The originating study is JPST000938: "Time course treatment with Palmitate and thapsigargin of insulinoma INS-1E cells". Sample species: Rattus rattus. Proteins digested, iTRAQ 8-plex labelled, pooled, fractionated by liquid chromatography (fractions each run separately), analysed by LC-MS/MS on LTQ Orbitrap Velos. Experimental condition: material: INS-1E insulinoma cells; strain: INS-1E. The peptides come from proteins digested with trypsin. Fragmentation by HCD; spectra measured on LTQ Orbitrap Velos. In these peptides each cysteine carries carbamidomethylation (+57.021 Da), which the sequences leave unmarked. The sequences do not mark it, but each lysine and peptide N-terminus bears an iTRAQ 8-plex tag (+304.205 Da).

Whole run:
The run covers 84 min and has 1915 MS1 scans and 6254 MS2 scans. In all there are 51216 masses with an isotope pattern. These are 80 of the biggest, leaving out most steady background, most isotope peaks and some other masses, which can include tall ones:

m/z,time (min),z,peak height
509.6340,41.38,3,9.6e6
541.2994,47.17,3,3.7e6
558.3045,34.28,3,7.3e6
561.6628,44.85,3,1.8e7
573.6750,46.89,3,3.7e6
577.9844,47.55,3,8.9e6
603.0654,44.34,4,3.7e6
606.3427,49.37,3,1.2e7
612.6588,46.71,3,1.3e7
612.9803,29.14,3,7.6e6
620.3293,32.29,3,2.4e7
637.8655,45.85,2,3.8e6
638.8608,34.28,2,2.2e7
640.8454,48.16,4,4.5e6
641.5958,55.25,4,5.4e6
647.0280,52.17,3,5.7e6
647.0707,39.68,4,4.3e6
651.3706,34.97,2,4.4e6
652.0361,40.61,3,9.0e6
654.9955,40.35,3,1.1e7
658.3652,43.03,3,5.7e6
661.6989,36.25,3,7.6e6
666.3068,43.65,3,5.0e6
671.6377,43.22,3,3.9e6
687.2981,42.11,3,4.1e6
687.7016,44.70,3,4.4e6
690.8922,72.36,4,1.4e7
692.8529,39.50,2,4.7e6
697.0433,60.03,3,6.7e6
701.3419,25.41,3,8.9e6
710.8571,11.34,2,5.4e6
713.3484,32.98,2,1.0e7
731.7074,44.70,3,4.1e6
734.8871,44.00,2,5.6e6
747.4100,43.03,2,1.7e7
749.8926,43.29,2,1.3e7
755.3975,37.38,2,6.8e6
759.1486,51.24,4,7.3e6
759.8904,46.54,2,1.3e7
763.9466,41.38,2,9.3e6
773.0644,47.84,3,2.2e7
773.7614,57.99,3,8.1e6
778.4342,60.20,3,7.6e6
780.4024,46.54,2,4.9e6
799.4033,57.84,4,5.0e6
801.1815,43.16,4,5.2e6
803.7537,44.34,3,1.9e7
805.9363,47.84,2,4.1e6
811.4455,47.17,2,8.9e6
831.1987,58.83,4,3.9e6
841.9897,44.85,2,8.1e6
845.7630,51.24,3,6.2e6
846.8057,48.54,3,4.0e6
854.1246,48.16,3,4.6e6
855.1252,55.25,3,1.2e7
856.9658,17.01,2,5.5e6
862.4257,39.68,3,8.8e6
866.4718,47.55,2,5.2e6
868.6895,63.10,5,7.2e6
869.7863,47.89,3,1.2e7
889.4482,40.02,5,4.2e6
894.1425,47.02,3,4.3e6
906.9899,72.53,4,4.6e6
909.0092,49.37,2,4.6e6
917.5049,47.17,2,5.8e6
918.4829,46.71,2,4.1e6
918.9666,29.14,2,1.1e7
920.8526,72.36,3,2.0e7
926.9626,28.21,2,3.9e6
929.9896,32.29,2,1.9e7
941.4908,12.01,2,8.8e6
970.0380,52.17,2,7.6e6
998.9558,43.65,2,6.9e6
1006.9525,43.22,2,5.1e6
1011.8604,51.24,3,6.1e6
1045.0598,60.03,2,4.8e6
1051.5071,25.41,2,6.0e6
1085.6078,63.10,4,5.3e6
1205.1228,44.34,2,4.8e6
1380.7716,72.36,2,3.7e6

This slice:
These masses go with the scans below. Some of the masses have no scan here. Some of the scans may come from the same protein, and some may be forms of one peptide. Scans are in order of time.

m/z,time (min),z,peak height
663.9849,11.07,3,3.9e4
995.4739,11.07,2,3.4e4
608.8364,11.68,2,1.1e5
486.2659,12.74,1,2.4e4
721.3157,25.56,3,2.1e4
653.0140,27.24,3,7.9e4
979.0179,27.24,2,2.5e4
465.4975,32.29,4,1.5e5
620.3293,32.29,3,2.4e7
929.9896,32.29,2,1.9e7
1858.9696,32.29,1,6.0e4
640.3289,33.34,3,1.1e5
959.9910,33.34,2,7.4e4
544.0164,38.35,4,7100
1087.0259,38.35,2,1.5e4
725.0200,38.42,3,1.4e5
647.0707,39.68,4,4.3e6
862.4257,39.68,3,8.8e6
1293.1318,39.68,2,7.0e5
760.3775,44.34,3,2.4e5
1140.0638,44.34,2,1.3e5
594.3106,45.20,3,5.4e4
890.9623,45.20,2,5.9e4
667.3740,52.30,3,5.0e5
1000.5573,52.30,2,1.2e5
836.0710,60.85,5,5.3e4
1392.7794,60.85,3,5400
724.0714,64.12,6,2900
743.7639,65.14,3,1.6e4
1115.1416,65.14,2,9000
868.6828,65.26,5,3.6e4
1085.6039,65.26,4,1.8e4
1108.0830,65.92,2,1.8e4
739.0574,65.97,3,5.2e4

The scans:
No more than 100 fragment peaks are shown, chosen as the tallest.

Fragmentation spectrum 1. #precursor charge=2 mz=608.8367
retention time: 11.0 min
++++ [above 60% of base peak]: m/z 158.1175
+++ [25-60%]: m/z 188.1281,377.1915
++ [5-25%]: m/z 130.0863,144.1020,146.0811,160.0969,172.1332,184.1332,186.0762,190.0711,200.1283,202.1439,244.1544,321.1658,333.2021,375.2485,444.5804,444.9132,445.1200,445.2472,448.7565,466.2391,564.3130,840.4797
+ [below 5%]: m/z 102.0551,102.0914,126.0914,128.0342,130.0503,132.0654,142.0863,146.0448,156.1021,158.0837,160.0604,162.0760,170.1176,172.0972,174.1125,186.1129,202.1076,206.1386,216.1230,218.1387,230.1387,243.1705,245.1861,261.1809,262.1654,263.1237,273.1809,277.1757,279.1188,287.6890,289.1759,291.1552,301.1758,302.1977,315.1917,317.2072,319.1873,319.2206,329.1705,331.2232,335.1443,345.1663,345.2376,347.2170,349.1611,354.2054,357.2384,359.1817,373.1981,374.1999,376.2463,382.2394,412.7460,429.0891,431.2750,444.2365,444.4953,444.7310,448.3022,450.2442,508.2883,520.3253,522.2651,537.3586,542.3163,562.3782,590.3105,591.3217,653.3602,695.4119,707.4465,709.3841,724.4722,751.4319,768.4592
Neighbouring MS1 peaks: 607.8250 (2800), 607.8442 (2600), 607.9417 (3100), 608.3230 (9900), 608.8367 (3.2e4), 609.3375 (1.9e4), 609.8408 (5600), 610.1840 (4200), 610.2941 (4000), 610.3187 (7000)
Match: no reliable match

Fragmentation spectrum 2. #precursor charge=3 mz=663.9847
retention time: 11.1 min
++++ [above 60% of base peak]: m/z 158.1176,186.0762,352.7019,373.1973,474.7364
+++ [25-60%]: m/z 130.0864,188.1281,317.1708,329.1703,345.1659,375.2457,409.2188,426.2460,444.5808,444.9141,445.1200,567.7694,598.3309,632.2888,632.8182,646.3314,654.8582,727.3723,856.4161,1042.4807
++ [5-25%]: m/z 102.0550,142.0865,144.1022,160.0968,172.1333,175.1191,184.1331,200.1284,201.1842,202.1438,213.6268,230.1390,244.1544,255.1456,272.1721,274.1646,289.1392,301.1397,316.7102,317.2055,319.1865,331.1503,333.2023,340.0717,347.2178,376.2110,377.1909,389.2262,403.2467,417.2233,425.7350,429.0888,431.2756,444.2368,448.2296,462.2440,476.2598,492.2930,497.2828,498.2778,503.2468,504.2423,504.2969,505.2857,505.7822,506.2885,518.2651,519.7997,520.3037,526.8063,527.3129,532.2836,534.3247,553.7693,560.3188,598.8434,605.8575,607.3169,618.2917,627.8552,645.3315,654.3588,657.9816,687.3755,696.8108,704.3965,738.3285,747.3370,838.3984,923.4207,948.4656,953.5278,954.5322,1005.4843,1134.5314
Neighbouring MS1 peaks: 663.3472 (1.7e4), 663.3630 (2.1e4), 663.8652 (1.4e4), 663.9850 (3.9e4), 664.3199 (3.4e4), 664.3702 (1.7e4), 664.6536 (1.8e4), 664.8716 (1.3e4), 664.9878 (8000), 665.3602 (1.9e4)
Match: RGADEDGEEETAPGPR
Confidence: confident, 99%
From: Protein tweety homolog (Ttyh3, A0A0G2K0W3, Rattus norvegicus)
Assignments:
102.0550,imm. E
175.1191,y1
213.6268,y4²⁺
255.1456,y2-NH3
272.1721,y2
352.7019,b4²⁺
409.2188,y4-NH3
417.2233,b5²⁺
426.2460,y4
474.7364,b6²⁺
497.2828,y5
498.2778,y5 isotope
503.2468,b7²⁺
567.7694,b8²⁺
598.3309,y6
632.2888,b9²⁺
657.9816,parent-H2O³⁺
687.3755,b4-NH3
696.8108,b10²⁺
704.3965,b4
727.3723,y7
738.3285,b11-H2O²⁺
747.3370,b11²⁺
838.3984,y8-H2O
856.4161,y8
948.4656,b6
1005.4843,b7
1042.4807,y10
1134.5314,b8

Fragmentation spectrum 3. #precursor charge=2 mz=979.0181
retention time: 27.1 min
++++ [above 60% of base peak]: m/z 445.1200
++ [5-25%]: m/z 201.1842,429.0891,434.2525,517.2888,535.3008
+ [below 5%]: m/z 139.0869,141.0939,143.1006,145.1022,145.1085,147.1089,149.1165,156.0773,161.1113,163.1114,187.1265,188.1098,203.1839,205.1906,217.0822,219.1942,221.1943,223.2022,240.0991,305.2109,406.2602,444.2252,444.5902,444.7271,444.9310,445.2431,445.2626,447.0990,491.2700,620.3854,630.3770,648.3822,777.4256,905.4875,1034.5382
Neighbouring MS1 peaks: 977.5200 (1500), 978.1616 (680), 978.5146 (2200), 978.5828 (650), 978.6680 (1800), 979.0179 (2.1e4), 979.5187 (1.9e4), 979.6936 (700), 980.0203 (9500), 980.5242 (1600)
Match: ETIEQEKQAGES
Confidence: confident, 99%
From: Thymosin beta-4 (Tmsb4x, P62329, Rattus norvegicus)
Assignments:
217.0822,y2-H2O
305.2109,whole tag
406.2602,a1
434.2525,b1
517.2888,b2-H2O
535.3008,b2
620.3854,a3
630.3770,b3-H2O
648.3822,b3
777.4256,b4
905.4875,b5
1034.5382,b6

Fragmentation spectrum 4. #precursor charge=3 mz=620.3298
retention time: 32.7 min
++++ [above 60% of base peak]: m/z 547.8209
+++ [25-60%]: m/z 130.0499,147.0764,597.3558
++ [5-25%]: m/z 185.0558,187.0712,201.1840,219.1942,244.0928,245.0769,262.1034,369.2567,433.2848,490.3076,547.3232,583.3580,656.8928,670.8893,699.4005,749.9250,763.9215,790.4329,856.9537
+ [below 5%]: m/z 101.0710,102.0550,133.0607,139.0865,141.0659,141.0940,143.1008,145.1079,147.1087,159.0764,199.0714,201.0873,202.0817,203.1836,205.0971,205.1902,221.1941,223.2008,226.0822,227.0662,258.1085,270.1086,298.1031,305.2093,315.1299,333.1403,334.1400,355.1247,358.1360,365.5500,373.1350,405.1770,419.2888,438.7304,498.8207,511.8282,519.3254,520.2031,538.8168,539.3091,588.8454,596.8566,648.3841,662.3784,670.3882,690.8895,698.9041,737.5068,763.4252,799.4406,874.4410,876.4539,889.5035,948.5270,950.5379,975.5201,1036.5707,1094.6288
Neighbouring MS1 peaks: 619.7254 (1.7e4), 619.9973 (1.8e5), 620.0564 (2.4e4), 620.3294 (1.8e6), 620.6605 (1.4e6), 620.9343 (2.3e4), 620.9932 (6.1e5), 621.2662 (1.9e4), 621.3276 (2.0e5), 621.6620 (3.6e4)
Match: KQNDVFGEADQ
Confidence: confident, 99%
From: Rab GDP dissociation inhibitor alpha (Gdi1, P50398, Rattus norvegicus)
Assignments:
101.0710,imm. Q
102.0550,imm. E
130.0499,y1-NH3
147.0764,y1
159.0764,GE-CO internal
187.0712,GE internal
201.0873,EA internal
205.0971,FG internal
244.0928,y2-H2O
245.0769,y2-NH3
258.1085,GEA internal
262.1034,y2
305.2093,whole tag
315.1299,y3-H2O
333.1403,y3
334.1400,FGE internal
358.1360,QND internal
369.2567,b1²⁺
373.1350,GEAD internal
405.1770,FGEA internal
433.2848,b2²⁺
490.3076,b3²⁺
538.8168,b4-H2O²⁺
539.3091,b4-NH3²⁺
547.8209,b4²⁺
588.8454,b5-NH3²⁺
597.3558,b5²⁺
662.3784,b6-NH3²⁺
670.8893,b6²⁺
690.8895,b7-NH3²⁺
699.4005,b7²⁺
737.5068,b1
763.9215,b8²⁺
790.4329,b9-H2O²⁺
799.4406,b9²⁺
856.9537,b10²⁺
1094.6288,b4

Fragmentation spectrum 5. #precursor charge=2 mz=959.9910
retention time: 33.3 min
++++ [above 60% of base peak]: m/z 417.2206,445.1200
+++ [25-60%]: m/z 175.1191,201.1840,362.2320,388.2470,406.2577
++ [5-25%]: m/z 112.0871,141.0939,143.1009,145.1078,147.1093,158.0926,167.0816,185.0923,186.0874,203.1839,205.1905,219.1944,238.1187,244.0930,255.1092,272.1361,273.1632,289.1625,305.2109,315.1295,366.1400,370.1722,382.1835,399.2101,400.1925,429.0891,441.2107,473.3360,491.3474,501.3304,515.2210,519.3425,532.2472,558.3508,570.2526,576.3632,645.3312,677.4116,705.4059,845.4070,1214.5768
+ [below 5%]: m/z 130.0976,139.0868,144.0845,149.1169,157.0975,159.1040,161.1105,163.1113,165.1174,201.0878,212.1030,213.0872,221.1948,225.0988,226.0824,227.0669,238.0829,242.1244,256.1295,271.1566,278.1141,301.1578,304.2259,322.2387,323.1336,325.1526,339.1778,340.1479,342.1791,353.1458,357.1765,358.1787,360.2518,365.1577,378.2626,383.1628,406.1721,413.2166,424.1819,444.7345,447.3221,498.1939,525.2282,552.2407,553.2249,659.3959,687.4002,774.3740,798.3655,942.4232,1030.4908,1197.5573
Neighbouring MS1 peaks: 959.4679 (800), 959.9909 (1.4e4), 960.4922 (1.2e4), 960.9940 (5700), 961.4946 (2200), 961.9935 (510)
Match: TLGEPSANAEIDQNR
Confidence: confident, 99%
From: Telomere-associated protein RIF1 (Rif1, A0A8I6AHX2, Rattus norvegicus)
Assignments:
112.0871,imm. R-NH3
158.0926,y1-NH3
175.1191,y1
238.1187,PSA-H2O internal
256.1295,PSA internal
272.1361,y2-NH3
289.1625,y2
305.2109,whole tag
315.1295,NAE internal
357.1765,IDQ internal
370.1722,PSAN internal
378.2626,a1
399.2101,y3-H2O
400.1925,y3-NH3
406.2577,b1
417.2206,y3
441.2107,PSANA internal
491.3474,a2
501.3304,b2-H2O
515.2210,y4-NH3
519.3425,b2
532.2472,y4
558.3508,b3-H2O
570.2526,PSANAE internal
576.3632,b3
645.3312,y5
677.4116,a4
687.4002,b4-H2O
705.4059,b4
774.3740,y6
845.4070,y7
942.4232,y8-NH3
1030.4908,y9
1197.5573,y11-NH3
1214.5768,y11

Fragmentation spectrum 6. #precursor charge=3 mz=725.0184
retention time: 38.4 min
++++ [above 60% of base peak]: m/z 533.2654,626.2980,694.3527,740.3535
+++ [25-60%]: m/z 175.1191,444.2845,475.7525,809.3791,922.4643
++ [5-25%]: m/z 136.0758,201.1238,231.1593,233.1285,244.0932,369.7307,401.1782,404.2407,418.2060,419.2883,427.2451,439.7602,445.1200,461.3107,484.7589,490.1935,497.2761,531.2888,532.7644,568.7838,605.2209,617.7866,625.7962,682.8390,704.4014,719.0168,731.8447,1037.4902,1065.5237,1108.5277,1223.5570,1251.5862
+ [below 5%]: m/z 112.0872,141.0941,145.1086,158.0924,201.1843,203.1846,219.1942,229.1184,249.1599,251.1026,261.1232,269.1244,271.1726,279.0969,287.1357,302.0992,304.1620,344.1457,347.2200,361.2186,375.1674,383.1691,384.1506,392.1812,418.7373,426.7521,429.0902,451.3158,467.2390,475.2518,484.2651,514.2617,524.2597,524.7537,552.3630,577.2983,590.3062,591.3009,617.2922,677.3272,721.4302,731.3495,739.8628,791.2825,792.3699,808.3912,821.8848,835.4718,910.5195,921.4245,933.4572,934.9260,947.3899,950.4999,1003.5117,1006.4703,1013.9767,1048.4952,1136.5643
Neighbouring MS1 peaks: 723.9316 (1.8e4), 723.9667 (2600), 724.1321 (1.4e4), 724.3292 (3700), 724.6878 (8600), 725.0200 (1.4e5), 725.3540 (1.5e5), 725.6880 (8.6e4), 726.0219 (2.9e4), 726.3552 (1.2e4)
Match: RPYNDDADIDYINER
Confidence: confident, 99%
From: Pre-mRNA-splicing factor SYF2 (Syf2, Q4QRB2, Rattus norvegicus)
Assignments:
112.0872,imm. R-NH3
136.0758,imm. Y
158.0924,y1-NH3
175.1191,y1
201.1238,DI-CO internal
229.1184,DI internal
231.1593,b1²⁺
233.1285,PY-CO internal
244.0932,NE internal
251.1026,DY-CO internal
261.1232,PY internal
271.1726,b2-NH3²⁺
279.0969,DY internal
287.1357,y2-NH3
302.0992,DDA internal
304.1620,y2
344.1457,DID internal
361.2186,b3²⁺
375.1674,PYN internal
392.1812,IDY internal
401.1782,y3-NH3
418.2060,y3
461.3107,b1
467.2390,b5-NH3²⁺
475.7525,b5²⁺
490.1935,PYND internal
514.2617,y4-NH3
524.2597,b6-H2O²⁺
524.7537,b6-NH3²⁺
531.2888,y4
533.2654,b6²⁺
568.7838,b7²⁺
605.2209,PYNDD internal
617.2922,b8-H2O²⁺
617.7866,b8-NH3²⁺
626.2980,b8²⁺
677.3272,y5-NH3
682.8390,b9²⁺
694.3527,y5
704.4014,b3-NH3
719.0168,parent-H2O³⁺
721.4302,b3
731.3495,b10-H2O²⁺
731.8447,b10-NH3²⁺
740.3535,b10²⁺
809.3791,y6
821.8848,b11²⁺
835.4718,b4
922.4643,y7
950.4999,b5
1037.4902,y8
1048.4952,b6-NH3
1065.5237,b6
1108.5277,y9
1136.5643,b7
1223.5570,y10
1251.5862,b8

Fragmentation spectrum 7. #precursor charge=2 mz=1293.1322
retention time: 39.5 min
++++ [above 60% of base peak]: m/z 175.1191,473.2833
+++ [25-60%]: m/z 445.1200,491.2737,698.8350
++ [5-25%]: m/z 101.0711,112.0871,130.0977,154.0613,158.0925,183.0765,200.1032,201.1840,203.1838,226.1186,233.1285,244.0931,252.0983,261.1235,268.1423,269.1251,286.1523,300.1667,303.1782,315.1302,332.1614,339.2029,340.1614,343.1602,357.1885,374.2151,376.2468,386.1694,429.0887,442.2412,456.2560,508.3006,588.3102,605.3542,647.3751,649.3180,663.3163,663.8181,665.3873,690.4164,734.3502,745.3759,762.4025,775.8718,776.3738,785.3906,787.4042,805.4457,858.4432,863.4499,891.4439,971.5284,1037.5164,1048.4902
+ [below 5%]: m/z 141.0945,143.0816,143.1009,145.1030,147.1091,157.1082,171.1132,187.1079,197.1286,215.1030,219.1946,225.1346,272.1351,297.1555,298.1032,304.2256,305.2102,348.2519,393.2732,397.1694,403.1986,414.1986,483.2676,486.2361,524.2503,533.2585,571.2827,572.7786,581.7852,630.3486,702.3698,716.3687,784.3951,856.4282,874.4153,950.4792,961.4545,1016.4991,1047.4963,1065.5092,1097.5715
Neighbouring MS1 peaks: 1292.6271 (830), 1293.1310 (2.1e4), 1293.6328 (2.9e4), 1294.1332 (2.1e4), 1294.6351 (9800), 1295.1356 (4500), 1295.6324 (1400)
Match: ADRDESSPYAAM[Oxidation]LAAQDVAQR
Confidence: confident, 99%
From: Small ribosomal subunit protein uS11 (Rps14, P13471, Rattus norvegicus)
Assignments:
101.0711,imm. Q
112.0871,imm. R-NH3
143.0816,AA internal
157.1082,y1-H2O
158.0925,y1-NH3
171.1132,VA internal
175.1191,y1
187.1079,DV-CO internal
200.1032,AQ internal
215.1030,DV internal
233.1285,PY-CO internal
244.0931,QD internal
261.1235,PY internal
272.1351,DR internal
286.1523,y2-NH3
303.1782,y2
305.2102,whole tag
315.1302,AQD internal
332.1614,PYA internal
343.1602,QDV internal
348.2519,a1
357.1885,y3-NH3
374.2151,y3
376.2468,b1
386.1694,AAQD internal
403.1986,PYAA internal
414.1986,AQDV internal
456.2560,y4-NH3
473.2833,y4
491.2737,b2
571.2827,y5-NH3
588.3102,y5
630.3486,b3-NH3
647.3751,b3
663.3163,PYAAM[Oxidation]L internal
698.8350,b10²⁺
716.3687,y6
734.3502,b11²⁺
745.3759,b4-NH3
762.4025,b4
787.4042,y7
858.4432,y8
863.4499,a5
874.4153,b5-NH3
891.4439,b5
961.4545,b6-NH3
971.5284,y9
1037.5164,a7
1047.4963,b7-H2O
1048.4902,b7-NH3
1065.5092,b7

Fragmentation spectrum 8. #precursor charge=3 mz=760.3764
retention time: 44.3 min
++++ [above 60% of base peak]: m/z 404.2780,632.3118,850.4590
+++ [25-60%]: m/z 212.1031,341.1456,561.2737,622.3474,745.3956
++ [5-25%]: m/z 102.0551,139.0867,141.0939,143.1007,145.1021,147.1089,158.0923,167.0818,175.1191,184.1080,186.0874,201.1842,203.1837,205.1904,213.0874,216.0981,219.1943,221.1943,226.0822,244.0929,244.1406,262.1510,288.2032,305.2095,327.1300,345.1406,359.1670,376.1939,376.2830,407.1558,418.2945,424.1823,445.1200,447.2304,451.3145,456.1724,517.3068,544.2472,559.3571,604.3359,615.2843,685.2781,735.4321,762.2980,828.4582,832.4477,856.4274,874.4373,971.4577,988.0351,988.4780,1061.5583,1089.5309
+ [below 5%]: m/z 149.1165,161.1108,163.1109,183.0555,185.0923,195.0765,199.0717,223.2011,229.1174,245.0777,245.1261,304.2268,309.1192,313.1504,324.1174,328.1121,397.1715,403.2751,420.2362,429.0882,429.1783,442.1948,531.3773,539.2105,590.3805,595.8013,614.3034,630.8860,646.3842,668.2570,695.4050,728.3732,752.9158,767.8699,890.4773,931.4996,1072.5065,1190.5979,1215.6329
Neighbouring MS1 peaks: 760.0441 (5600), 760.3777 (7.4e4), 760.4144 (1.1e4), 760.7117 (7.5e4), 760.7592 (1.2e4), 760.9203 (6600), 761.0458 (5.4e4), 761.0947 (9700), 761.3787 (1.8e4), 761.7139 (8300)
Match: VW[Dioxidation]LDPNETNEIANANSR
Confidence: fairly confident, 90%
From: Large ribosomal subunit protein eL19 (Rpl19, P84100, Rattus norvegicus)
Assignments:
102.0551,imm. E
158.0923,y1-NH3
175.1191,y1
184.1080,PN-CO internal
185.0923,DP-CO internal
186.0874,AN internal
212.1031,PN internal
213.0874,DP internal
216.0981,TN internal
226.0822,NE-H2O internal
229.1174,LD internal
244.0929,NE internal
244.1406,y2-H2O
245.1261,y2-NH3
262.1510,y2
305.2095,whole tag
327.1300,DPN internal
341.1456,PNE internal
345.1406,NET internal
359.1670,y3-NH3
376.1939,y3
376.2830,a1
404.2780,b1
442.1948,PNET internal
447.2304,y4
456.1724,DPNE internal
544.2472,y5-NH3
561.2737,y5
604.3359,b2-H2O
614.3034,y6-H2O
615.2843,y6-NH3
622.3474,b2
632.3118,y6
685.2781,PNETNE internal
728.3732,y7-NH3
735.4321,b3
745.3956,y7
832.4477,b4-H2O
850.4590,b4
856.4274,y8-H2O
874.4373,y8
971.4577,y9-NH3
988.4780,y9
1061.5583,b6
1072.5065,y10-NH3
1089.5309,y10
1190.5979,b7

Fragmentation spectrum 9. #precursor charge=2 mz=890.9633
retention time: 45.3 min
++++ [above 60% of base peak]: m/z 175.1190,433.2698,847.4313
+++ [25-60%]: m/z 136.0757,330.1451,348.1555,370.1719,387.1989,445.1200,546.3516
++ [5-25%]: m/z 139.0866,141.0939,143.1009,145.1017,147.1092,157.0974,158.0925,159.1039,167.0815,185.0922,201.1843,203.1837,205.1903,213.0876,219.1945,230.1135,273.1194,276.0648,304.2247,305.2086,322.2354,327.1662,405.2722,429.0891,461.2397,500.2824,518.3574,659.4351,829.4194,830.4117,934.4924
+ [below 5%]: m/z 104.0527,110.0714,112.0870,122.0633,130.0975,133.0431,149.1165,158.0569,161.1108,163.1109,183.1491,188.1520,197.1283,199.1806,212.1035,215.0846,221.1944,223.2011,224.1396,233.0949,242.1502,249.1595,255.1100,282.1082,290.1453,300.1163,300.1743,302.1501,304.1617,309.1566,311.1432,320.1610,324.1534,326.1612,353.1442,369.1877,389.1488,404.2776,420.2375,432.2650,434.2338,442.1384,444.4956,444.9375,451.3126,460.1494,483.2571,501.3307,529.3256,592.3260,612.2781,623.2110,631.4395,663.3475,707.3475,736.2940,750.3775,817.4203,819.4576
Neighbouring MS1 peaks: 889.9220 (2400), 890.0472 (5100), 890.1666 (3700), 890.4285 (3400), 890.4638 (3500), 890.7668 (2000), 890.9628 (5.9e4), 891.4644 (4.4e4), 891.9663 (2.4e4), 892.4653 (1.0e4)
Match: QLICDPSYIPDR
Confidence: confident, 99%
From: Rab GDP dissociation inhibitor alpha (Gdi1, P50398, Rattus norvegicus)
Assignments:
112.0870,imm. R-NH3
133.0431,imm. C(cam)
136.0757,imm. Y
157.0974,PS-CO internal
158.0925,y1-NH3
167.0815,PS-H2O internal
175.1190,y1
185.0922,PS internal
213.0876,DP internal
273.1194,y2-NH3
276.0648,CD internal
282.1082,DPS-H2O internal
290.1453,y2
300.1163,DPS internal
305.2086,whole tag
330.1451,PSY-H2O internal
348.1555,PSY internal
369.1877,y3-H2O
370.1719,y3-NH3
387.1989,y3
389.1488,ICD internal
405.2722,a1
433.2698,b1
460.1494,CDPS internal
461.2397,PSYI internal
483.2571,y4-NH3
500.2824,y4
518.3574,a2
529.3256,b2-NH3
546.3516,b2
631.4395,a3
659.4351,b3
663.3475,y5
750.3775,y6
829.4194,y7-H2O
830.4117,y7-NH3
847.4313,y7
934.4924,b5

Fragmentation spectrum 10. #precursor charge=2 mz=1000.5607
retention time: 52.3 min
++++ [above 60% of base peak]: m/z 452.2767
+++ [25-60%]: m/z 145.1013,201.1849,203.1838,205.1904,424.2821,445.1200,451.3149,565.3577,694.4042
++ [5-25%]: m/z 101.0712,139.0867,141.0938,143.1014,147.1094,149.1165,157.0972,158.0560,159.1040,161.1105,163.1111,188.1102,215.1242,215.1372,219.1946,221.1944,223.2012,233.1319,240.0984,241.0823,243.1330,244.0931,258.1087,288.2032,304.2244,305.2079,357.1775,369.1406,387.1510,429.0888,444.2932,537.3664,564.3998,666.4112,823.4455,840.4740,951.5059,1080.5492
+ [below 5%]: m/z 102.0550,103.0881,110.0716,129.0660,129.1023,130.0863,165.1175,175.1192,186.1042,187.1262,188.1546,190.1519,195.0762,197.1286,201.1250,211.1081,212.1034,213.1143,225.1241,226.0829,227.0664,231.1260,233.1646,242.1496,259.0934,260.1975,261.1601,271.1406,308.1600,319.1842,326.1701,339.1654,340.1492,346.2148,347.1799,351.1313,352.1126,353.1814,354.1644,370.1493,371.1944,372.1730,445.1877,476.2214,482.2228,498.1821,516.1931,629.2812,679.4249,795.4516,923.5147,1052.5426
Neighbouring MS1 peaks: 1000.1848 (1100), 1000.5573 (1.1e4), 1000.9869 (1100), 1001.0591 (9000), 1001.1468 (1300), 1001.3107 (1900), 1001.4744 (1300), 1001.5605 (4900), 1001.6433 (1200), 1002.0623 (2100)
Match: FLEEQEIQDLK
Confidence: confident, 99%
From: 6-phosphofructo-2-kinase/fructose-2,6-bisphosphatase 2 (Pfkfb2, Q9JJH5, Rattus norvegicus)
Assignments:
101.0712,imm. Q
102.0550,imm. E
305.2079,whole tag
353.1814,QEI-H2O internal
354.1644,LEE-H2O internal
357.1775,IQD internal
369.1406,EEQ-H2O internal
370.1493,EEQ-H2O internal isotope
371.1944,QEI internal
372.1730,LEE internal
387.1510,EEQ internal
424.2821,a1
451.3149,y1
452.2767,b1
516.1931,EEQE internal
537.3664,a2
564.3998,y2
565.3577,b2
666.4112,a3
679.4249,y3
694.4042,b3
795.4516,a4
823.4455,b4
923.5147,a5
951.5059,b5
1052.5426,a6
1080.5492,b6

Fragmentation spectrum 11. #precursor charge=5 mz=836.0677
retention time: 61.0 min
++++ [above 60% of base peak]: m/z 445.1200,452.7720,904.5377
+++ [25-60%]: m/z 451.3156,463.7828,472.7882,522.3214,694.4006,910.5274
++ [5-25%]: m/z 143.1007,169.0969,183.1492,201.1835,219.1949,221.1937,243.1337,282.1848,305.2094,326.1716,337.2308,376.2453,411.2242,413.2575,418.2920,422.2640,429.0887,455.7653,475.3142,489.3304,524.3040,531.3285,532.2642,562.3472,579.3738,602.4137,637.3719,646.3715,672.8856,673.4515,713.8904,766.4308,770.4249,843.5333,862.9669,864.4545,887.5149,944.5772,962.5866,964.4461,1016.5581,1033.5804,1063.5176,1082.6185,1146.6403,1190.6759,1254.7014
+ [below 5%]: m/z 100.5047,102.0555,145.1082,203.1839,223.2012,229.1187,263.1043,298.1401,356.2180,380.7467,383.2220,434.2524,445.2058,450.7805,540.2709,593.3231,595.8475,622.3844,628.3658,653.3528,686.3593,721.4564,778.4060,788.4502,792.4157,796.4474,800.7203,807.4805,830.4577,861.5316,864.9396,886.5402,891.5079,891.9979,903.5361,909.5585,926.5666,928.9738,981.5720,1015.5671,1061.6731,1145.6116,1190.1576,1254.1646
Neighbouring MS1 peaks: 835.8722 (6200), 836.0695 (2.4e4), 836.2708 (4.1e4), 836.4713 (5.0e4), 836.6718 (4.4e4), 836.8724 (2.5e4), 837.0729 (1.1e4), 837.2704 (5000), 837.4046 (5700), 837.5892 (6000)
Match: IAIASTTVETAEPEKEVEPALELLEPIDQK
Confidence: confident, 99%
From: Rab GDP dissociation inhibitor alpha (Gdi1, P50398, Rattus norvegicus)
Assignments:
102.0555,imm. E
282.1848,PAL internal
298.1401,AEP internal
305.2094,whole tag
326.1716,VEP internal
356.2180,LEL internal
411.2242,EPAL internal
418.2920,b1
451.3156,y1
452.7720,y5²⁺
489.3304,b2
524.3040,PALEL internal
562.3472,y2-NH3
579.3738,y2
602.4137,b3
673.4515,b4
694.4006,y3
788.4502,EPEK internal
807.4805,y4
861.5316,b6
887.5149,y5-NH3
904.5377,y5
944.5772,b7-H2O
962.5866,b7
1015.5671,y6-H2O
1016.5581,y6-NH3
1033.5804,y6
1190.6759,b9

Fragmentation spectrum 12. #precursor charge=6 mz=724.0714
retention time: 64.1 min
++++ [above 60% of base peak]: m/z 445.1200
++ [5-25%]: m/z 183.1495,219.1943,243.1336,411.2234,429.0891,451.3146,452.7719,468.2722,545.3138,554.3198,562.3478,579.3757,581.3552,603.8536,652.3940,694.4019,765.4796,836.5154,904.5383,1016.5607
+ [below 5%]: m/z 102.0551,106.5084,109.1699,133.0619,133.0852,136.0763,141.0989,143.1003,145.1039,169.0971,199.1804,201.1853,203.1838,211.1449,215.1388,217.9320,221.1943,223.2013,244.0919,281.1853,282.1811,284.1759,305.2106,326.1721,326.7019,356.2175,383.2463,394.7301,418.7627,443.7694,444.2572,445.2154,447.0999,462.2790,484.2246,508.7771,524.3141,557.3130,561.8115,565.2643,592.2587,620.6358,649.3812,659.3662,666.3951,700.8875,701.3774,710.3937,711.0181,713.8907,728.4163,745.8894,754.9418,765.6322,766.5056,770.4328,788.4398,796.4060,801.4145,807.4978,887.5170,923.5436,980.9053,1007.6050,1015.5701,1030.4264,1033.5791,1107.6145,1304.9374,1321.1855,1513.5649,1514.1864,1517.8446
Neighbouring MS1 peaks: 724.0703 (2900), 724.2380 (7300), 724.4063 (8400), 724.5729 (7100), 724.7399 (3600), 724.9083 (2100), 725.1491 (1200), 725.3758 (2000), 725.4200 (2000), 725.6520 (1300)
Compared with scan 11, this peptide measures about 163.08 Da heavier. Recurring here: that scan's y1, y2, y3, y5, y5²⁺ and y6. Moved by the same mass: scan 11's b3 to 765.4796 (b4 here), b4 to 836.5154 (b5 here).
Match: YIAIASTTVETAEPEKEVEPALELLEPIDQK
Confidence: fairly confident, 90%
From: Rab GDP dissociation inhibitor alpha (Gdi1, P50398, Rattus norvegicus)
Assignments:
102.0551,imm. E
136.0763,imm. Y
282.1811,PAL internal
305.2106,whole tag
326.1721,VEP internal
356.2175,LEL internal
411.2234,EPAL internal
443.7694,y5-H2O²⁺
444.2572,y5-NH3²⁺
451.3146,y1
452.7719,y5²⁺
468.2722,b1
508.7771,y6-NH3²⁺
524.3141,PALEL internal
562.3478,y2-NH3
579.3757,y2
581.3552,b2
652.3940,b3
694.4019,y3
765.4796,b4
788.4398,EPEK internal
836.5154,b5
887.5170,y5-NH3
904.5383,y5
923.5436,b6
1015.5701,y6-H2O
1016.5607,y6-NH3
1033.5791,y6

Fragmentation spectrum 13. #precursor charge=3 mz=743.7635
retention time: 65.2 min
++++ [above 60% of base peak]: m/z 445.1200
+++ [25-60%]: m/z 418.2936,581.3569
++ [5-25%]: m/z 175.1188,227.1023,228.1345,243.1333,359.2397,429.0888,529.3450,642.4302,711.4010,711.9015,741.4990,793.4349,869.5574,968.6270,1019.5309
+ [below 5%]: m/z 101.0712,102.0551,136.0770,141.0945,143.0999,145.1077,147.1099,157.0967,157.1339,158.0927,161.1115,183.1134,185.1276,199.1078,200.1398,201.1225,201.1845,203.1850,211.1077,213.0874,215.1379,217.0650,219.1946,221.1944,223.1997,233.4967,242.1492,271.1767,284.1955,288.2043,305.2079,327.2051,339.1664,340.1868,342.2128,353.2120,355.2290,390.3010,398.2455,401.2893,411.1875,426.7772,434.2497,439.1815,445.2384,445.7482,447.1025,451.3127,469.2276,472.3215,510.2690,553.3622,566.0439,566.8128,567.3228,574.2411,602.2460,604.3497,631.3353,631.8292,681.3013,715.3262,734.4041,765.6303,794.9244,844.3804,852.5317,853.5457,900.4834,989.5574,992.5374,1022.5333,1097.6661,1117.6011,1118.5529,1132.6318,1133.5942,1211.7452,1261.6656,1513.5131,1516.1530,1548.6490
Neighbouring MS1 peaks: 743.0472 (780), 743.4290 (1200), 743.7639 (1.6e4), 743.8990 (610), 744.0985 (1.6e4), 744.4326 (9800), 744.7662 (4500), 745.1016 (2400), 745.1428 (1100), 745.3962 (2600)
Match: IYPDPELEVQVLGLAIR
Confidence: confident, 99%
From: TNF receptor-associated factor (Traf4, F7F523, Rattus norvegicus)
Assignments:
101.0712,imm. Q
102.0551,imm. E
136.0770,imm. Y
157.1339,LA-CO internal
158.0927,y1-NH3
175.1188,y1
185.1276,LA internal
199.1078,PE-CO internal
200.1398,VQ-CO internal
213.0874,PD internal
215.1379,EL-CO internal
227.1023,PE internal
228.1345,VQ internal
242.1492,GLA internal
243.1333,EL internal
271.1767,y2-NH3
284.1955,LGL internal
288.2043,y2
305.2079,whole tag
327.2051,VQV internal
340.1868,PEL internal
342.2128,y3-NH3
355.2290,LGLA internal
359.2397,y3
390.3010,a1
398.2455,QVLG internal
418.2936,b1
426.7772,y8-NH3²⁺
439.1815,PDPE internal
469.2276,PELE internal
472.3215,y4
529.3450,y5
553.3622,a2
581.3569,b2
642.4302,y6
681.3013,PDPELE internal
741.4990,y7
793.4349,b4
852.5317,y8-NH3
853.5457,y8-NH3 isotope
869.5574,y8
968.6270,y9
1019.5309,b6
1097.6661,y10
1132.6318,b7
1261.6656,b8

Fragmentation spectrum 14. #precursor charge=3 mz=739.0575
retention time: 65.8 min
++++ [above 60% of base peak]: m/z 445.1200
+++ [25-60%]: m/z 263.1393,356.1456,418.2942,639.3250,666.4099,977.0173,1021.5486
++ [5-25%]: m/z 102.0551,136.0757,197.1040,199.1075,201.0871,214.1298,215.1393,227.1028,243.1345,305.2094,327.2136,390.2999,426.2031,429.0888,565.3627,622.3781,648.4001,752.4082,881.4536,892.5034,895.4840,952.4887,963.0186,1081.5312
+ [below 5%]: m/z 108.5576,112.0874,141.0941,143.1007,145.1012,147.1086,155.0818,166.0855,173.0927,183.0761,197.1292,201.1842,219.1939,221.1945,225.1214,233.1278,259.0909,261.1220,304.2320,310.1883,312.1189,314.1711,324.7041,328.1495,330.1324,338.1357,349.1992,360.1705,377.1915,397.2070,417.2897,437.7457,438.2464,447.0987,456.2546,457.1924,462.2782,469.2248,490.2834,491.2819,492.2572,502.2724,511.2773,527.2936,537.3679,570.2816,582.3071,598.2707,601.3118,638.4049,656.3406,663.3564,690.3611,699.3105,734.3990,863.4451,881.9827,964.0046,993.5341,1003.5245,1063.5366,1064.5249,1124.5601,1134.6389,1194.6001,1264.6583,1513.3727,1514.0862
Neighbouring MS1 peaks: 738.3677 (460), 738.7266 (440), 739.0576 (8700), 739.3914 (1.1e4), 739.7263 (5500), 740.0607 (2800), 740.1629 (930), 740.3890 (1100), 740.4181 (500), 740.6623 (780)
Match: IFTPEELEAEIGRYPF
Confidence: confident, 99%
From: Heat shock 70 kDa protein 13 (Hspa13, O35162, Rattus norvegicus)
Assignments:
102.0551,imm. E
112.0874,imm. R-NH3
136.0757,imm. Y
166.0855,y1
173.0927,EA-CO internal
183.0761,EA-H2O internal
199.1075,TP internal
201.0871,EA internal
214.1298,GR internal
215.1393,EL-CO internal
225.1214,EL-H2O internal
227.1028,PE internal
233.1278,YP-CO internal
243.1345,EL internal
259.0909,EE internal
261.1220,YP internal
263.1393,y2
305.2094,whole tag
312.1189,EAE-H2O internal
314.1711,LEA internal
327.2136,IGR internal
328.1495,TPE internal
330.1324,EAE internal
338.1357,PEE-H2O internal
356.1456,PEE internal
377.1915,GRY internal
390.2999,a1
418.2942,b1
426.2031,y3
456.2546,EIGR internal
457.1924,TPEE internal
469.2248,PEEL internal
490.2834,IGRY internal
537.3679,a2
565.3627,b2
582.3071,y4
598.2707,PEELE internal
639.3250,y5
648.4001,b3-H2O
666.4099,b3
752.4082,y6
863.4451,y7-H2O
881.4536,y7
892.5034,b5
895.4840,b13²⁺
952.4887,y8
977.0173,b14²⁺
1003.5245,b6-H2O
1021.5486,b6
1063.5366,y9-H2O
1064.5249,y9-H2O isotope
1081.5312,y9
1134.6389,b7
1194.6001,y10

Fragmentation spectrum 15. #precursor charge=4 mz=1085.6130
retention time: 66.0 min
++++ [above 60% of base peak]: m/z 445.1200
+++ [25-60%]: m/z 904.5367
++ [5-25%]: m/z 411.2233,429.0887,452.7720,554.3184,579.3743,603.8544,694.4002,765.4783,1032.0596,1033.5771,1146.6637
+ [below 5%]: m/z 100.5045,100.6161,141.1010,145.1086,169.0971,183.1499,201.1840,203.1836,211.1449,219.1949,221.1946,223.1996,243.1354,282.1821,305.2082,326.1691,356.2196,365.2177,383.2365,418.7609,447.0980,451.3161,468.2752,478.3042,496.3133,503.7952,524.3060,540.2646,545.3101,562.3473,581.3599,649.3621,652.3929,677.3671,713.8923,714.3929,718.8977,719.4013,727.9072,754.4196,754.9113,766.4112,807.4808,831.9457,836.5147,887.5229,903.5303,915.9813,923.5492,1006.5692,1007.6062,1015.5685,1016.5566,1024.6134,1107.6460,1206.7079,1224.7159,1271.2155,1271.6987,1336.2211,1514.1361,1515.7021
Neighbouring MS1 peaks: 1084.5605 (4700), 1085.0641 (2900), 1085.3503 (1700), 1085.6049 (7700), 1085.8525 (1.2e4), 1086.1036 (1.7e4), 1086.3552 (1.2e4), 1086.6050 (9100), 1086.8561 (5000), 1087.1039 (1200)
The same neutral mass as scan 12, at another charge, but 2 min later. Shared peaks include scan 12's b5, b6, y1, y2, y3, y5, y5²⁺ and y6.
Match: YIAIASTTVETAEPEKEVEPALELLEPIDQK
Confidence: fairly confident, 90%
From: Rab GDP dissociation inhibitor alpha (Gdi1, P50398, Rattus norvegicus)
Assignments:
282.1821,PAL internal
305.2082,whole tag
326.1691,VEP internal
356.2196,LEL internal
411.2233,EPAL internal
451.3161,y1
452.7720,y5²⁺
468.2752,b1
524.3060,PALEL internal
562.3473,y2-NH3
579.3743,y2
581.3599,b2
652.3929,b3
677.3671,y3-NH3
694.4002,y3
765.4783,b4
807.4808,y4
836.5147,b5
887.5229,PEKEV internal
904.5367,y5
923.5492,b6
1015.5685,y6-H2O
1016.5566,y6-NH3
1033.5771,y6
1146.6637,y7
1206.7079,b9-H2O
1224.7159,b9

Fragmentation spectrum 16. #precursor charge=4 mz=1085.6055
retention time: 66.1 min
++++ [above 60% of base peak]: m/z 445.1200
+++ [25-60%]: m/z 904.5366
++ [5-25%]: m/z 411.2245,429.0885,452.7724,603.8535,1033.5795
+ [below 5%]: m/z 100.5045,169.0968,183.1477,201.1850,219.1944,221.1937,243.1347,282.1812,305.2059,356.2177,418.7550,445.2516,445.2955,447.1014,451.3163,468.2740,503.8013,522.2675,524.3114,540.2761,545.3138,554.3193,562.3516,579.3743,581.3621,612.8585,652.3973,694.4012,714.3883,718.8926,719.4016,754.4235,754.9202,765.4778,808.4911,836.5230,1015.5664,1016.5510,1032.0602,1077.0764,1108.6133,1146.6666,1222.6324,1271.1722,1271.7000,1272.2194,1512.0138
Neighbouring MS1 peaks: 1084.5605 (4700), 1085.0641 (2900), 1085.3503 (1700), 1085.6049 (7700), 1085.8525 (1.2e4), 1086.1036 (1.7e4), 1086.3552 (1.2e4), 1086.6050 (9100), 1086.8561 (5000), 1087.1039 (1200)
Same neutral mass as scan 12, at another charge, but 2 min later. The peaks in common include scan 12's b4, b5, y1, y2, y3, y5, y5²⁺ and y6.
Match: YIAIASTTVETAEPEKEVEPALELLEPIDQK
Confidence: fairly confident, 90%
From: Rab GDP dissociation inhibitor alpha (Gdi1, P50398, Rattus norvegicus)
Assignments:
282.1812,PAL internal
305.2059,whole tag
356.2177,LEL internal
411.2245,EPAL internal
451.3163,y1
452.7724,y5²⁺
468.2740,b1
524.3114,PALEL internal
562.3516,y2-NH3
579.3743,y2
581.3621,b2
652.3973,b3
694.4012,y3
765.4778,b4
836.5230,b5
904.5366,y5
1015.5664,y6-H2O
1016.5510,y6-NH3
1033.5795,y6
1146.6666,y7

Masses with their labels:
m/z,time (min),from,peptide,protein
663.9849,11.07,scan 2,RGADEDGEEETAPGPR,Ttyh3
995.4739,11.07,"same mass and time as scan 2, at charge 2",RGADEDGEEETAPGPR,Ttyh3
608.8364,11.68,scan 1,unknown,-
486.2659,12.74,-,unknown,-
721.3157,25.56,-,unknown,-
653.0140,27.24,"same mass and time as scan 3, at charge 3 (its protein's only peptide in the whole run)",ETIEQEKQAGES,Tmsb4x (rests on one peptide)
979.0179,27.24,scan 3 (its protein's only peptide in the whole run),ETIEQEKQAGES,Tmsb4x (rests on one peptide)
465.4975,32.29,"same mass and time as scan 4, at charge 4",KQNDVFGEADQ,Gdi1
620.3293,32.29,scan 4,KQNDVFGEADQ,Gdi1
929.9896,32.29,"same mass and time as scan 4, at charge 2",KQNDVFGEADQ,Gdi1
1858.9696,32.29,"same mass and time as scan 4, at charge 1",KQNDVFGEADQ,Gdi1
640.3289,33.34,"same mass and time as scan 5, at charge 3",TLGEPSANAEIDQNR,Rif1
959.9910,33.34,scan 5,TLGEPSANAEIDQNR,Rif1
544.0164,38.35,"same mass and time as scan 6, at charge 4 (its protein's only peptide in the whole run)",RPYNDDADIDYINER,Syf2 (rests on one peptide)
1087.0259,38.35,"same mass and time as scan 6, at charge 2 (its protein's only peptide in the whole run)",RPYNDDADIDYINER,Syf2 (rests on one peptide)
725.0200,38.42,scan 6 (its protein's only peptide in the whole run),RPYNDDADIDYINER,Syf2 (rests on one peptide)
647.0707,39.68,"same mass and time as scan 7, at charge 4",ADRDESSPYAAM[Oxidation]LAAQDVAQR,Rps14
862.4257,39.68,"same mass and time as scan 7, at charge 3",ADRDESSPYAAM[Oxidation]LAAQDVAQR,Rps14
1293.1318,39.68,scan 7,ADRDESSPYAAM[Oxidation]LAAQDVAQR,Rps14
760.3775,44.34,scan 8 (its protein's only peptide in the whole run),VW[Dioxidation]LDPNETNEIANANSR,Rpl19 (rests on one peptide)
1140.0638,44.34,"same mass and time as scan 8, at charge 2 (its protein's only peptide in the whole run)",VW[Dioxidation]LDPNETNEIANANSR,Rpl19 (rests on one peptide)
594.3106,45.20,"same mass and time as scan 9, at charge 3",QLICDPSYIPDR,Gdi1
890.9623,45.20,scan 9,QLICDPSYIPDR,Gdi1
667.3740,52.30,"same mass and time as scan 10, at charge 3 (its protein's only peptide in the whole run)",FLEEQEIQDLK,Pfkfb2 (rests on one peptide)
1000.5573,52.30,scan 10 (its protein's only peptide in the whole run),FLEEQEIQDLK,Pfkfb2 (rests on one peptide)
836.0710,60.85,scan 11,IAIASTTVETAEPEKEVEPALELLEPIDQK,Gdi1
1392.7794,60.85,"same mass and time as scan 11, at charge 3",IAIASTTVETAEPEKEVEPALELLEPIDQK,Gdi1
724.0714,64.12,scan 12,YIAIASTTVETAEPEKEVEPALELLEPIDQK,Gdi1
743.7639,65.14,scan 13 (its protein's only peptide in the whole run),IYPDPELEVQVLGLAIR,Traf4 (rests on one peptide)
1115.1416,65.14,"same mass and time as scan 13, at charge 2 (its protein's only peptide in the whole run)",IYPDPELEVQVLGLAIR,Traf4 (rests on one peptide)
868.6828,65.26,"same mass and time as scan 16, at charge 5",YIAIASTTVETAEPEKEVEPALELLEPIDQK,Gdi1
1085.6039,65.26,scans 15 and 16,YIAIASTTVETAEPEKEVEPALELLEPIDQK,Gdi1
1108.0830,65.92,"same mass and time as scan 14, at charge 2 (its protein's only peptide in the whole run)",IFTPEELEAEIGRYPF,Hspa13 (rests on one peptide)
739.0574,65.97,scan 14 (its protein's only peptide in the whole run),IFTPEELEAEIGRYPF,Hspa13 (rests on one peptide)

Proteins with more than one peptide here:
- Scans 4, 9, 11, 12, 15 and 16: 4 peptides of Rab GDP dissociation inhibitor alpha (Gdi1, P50398, Rattus norvegicus). These scans cover residues 279-290, 349-379 and 437-447 of its 447 residues.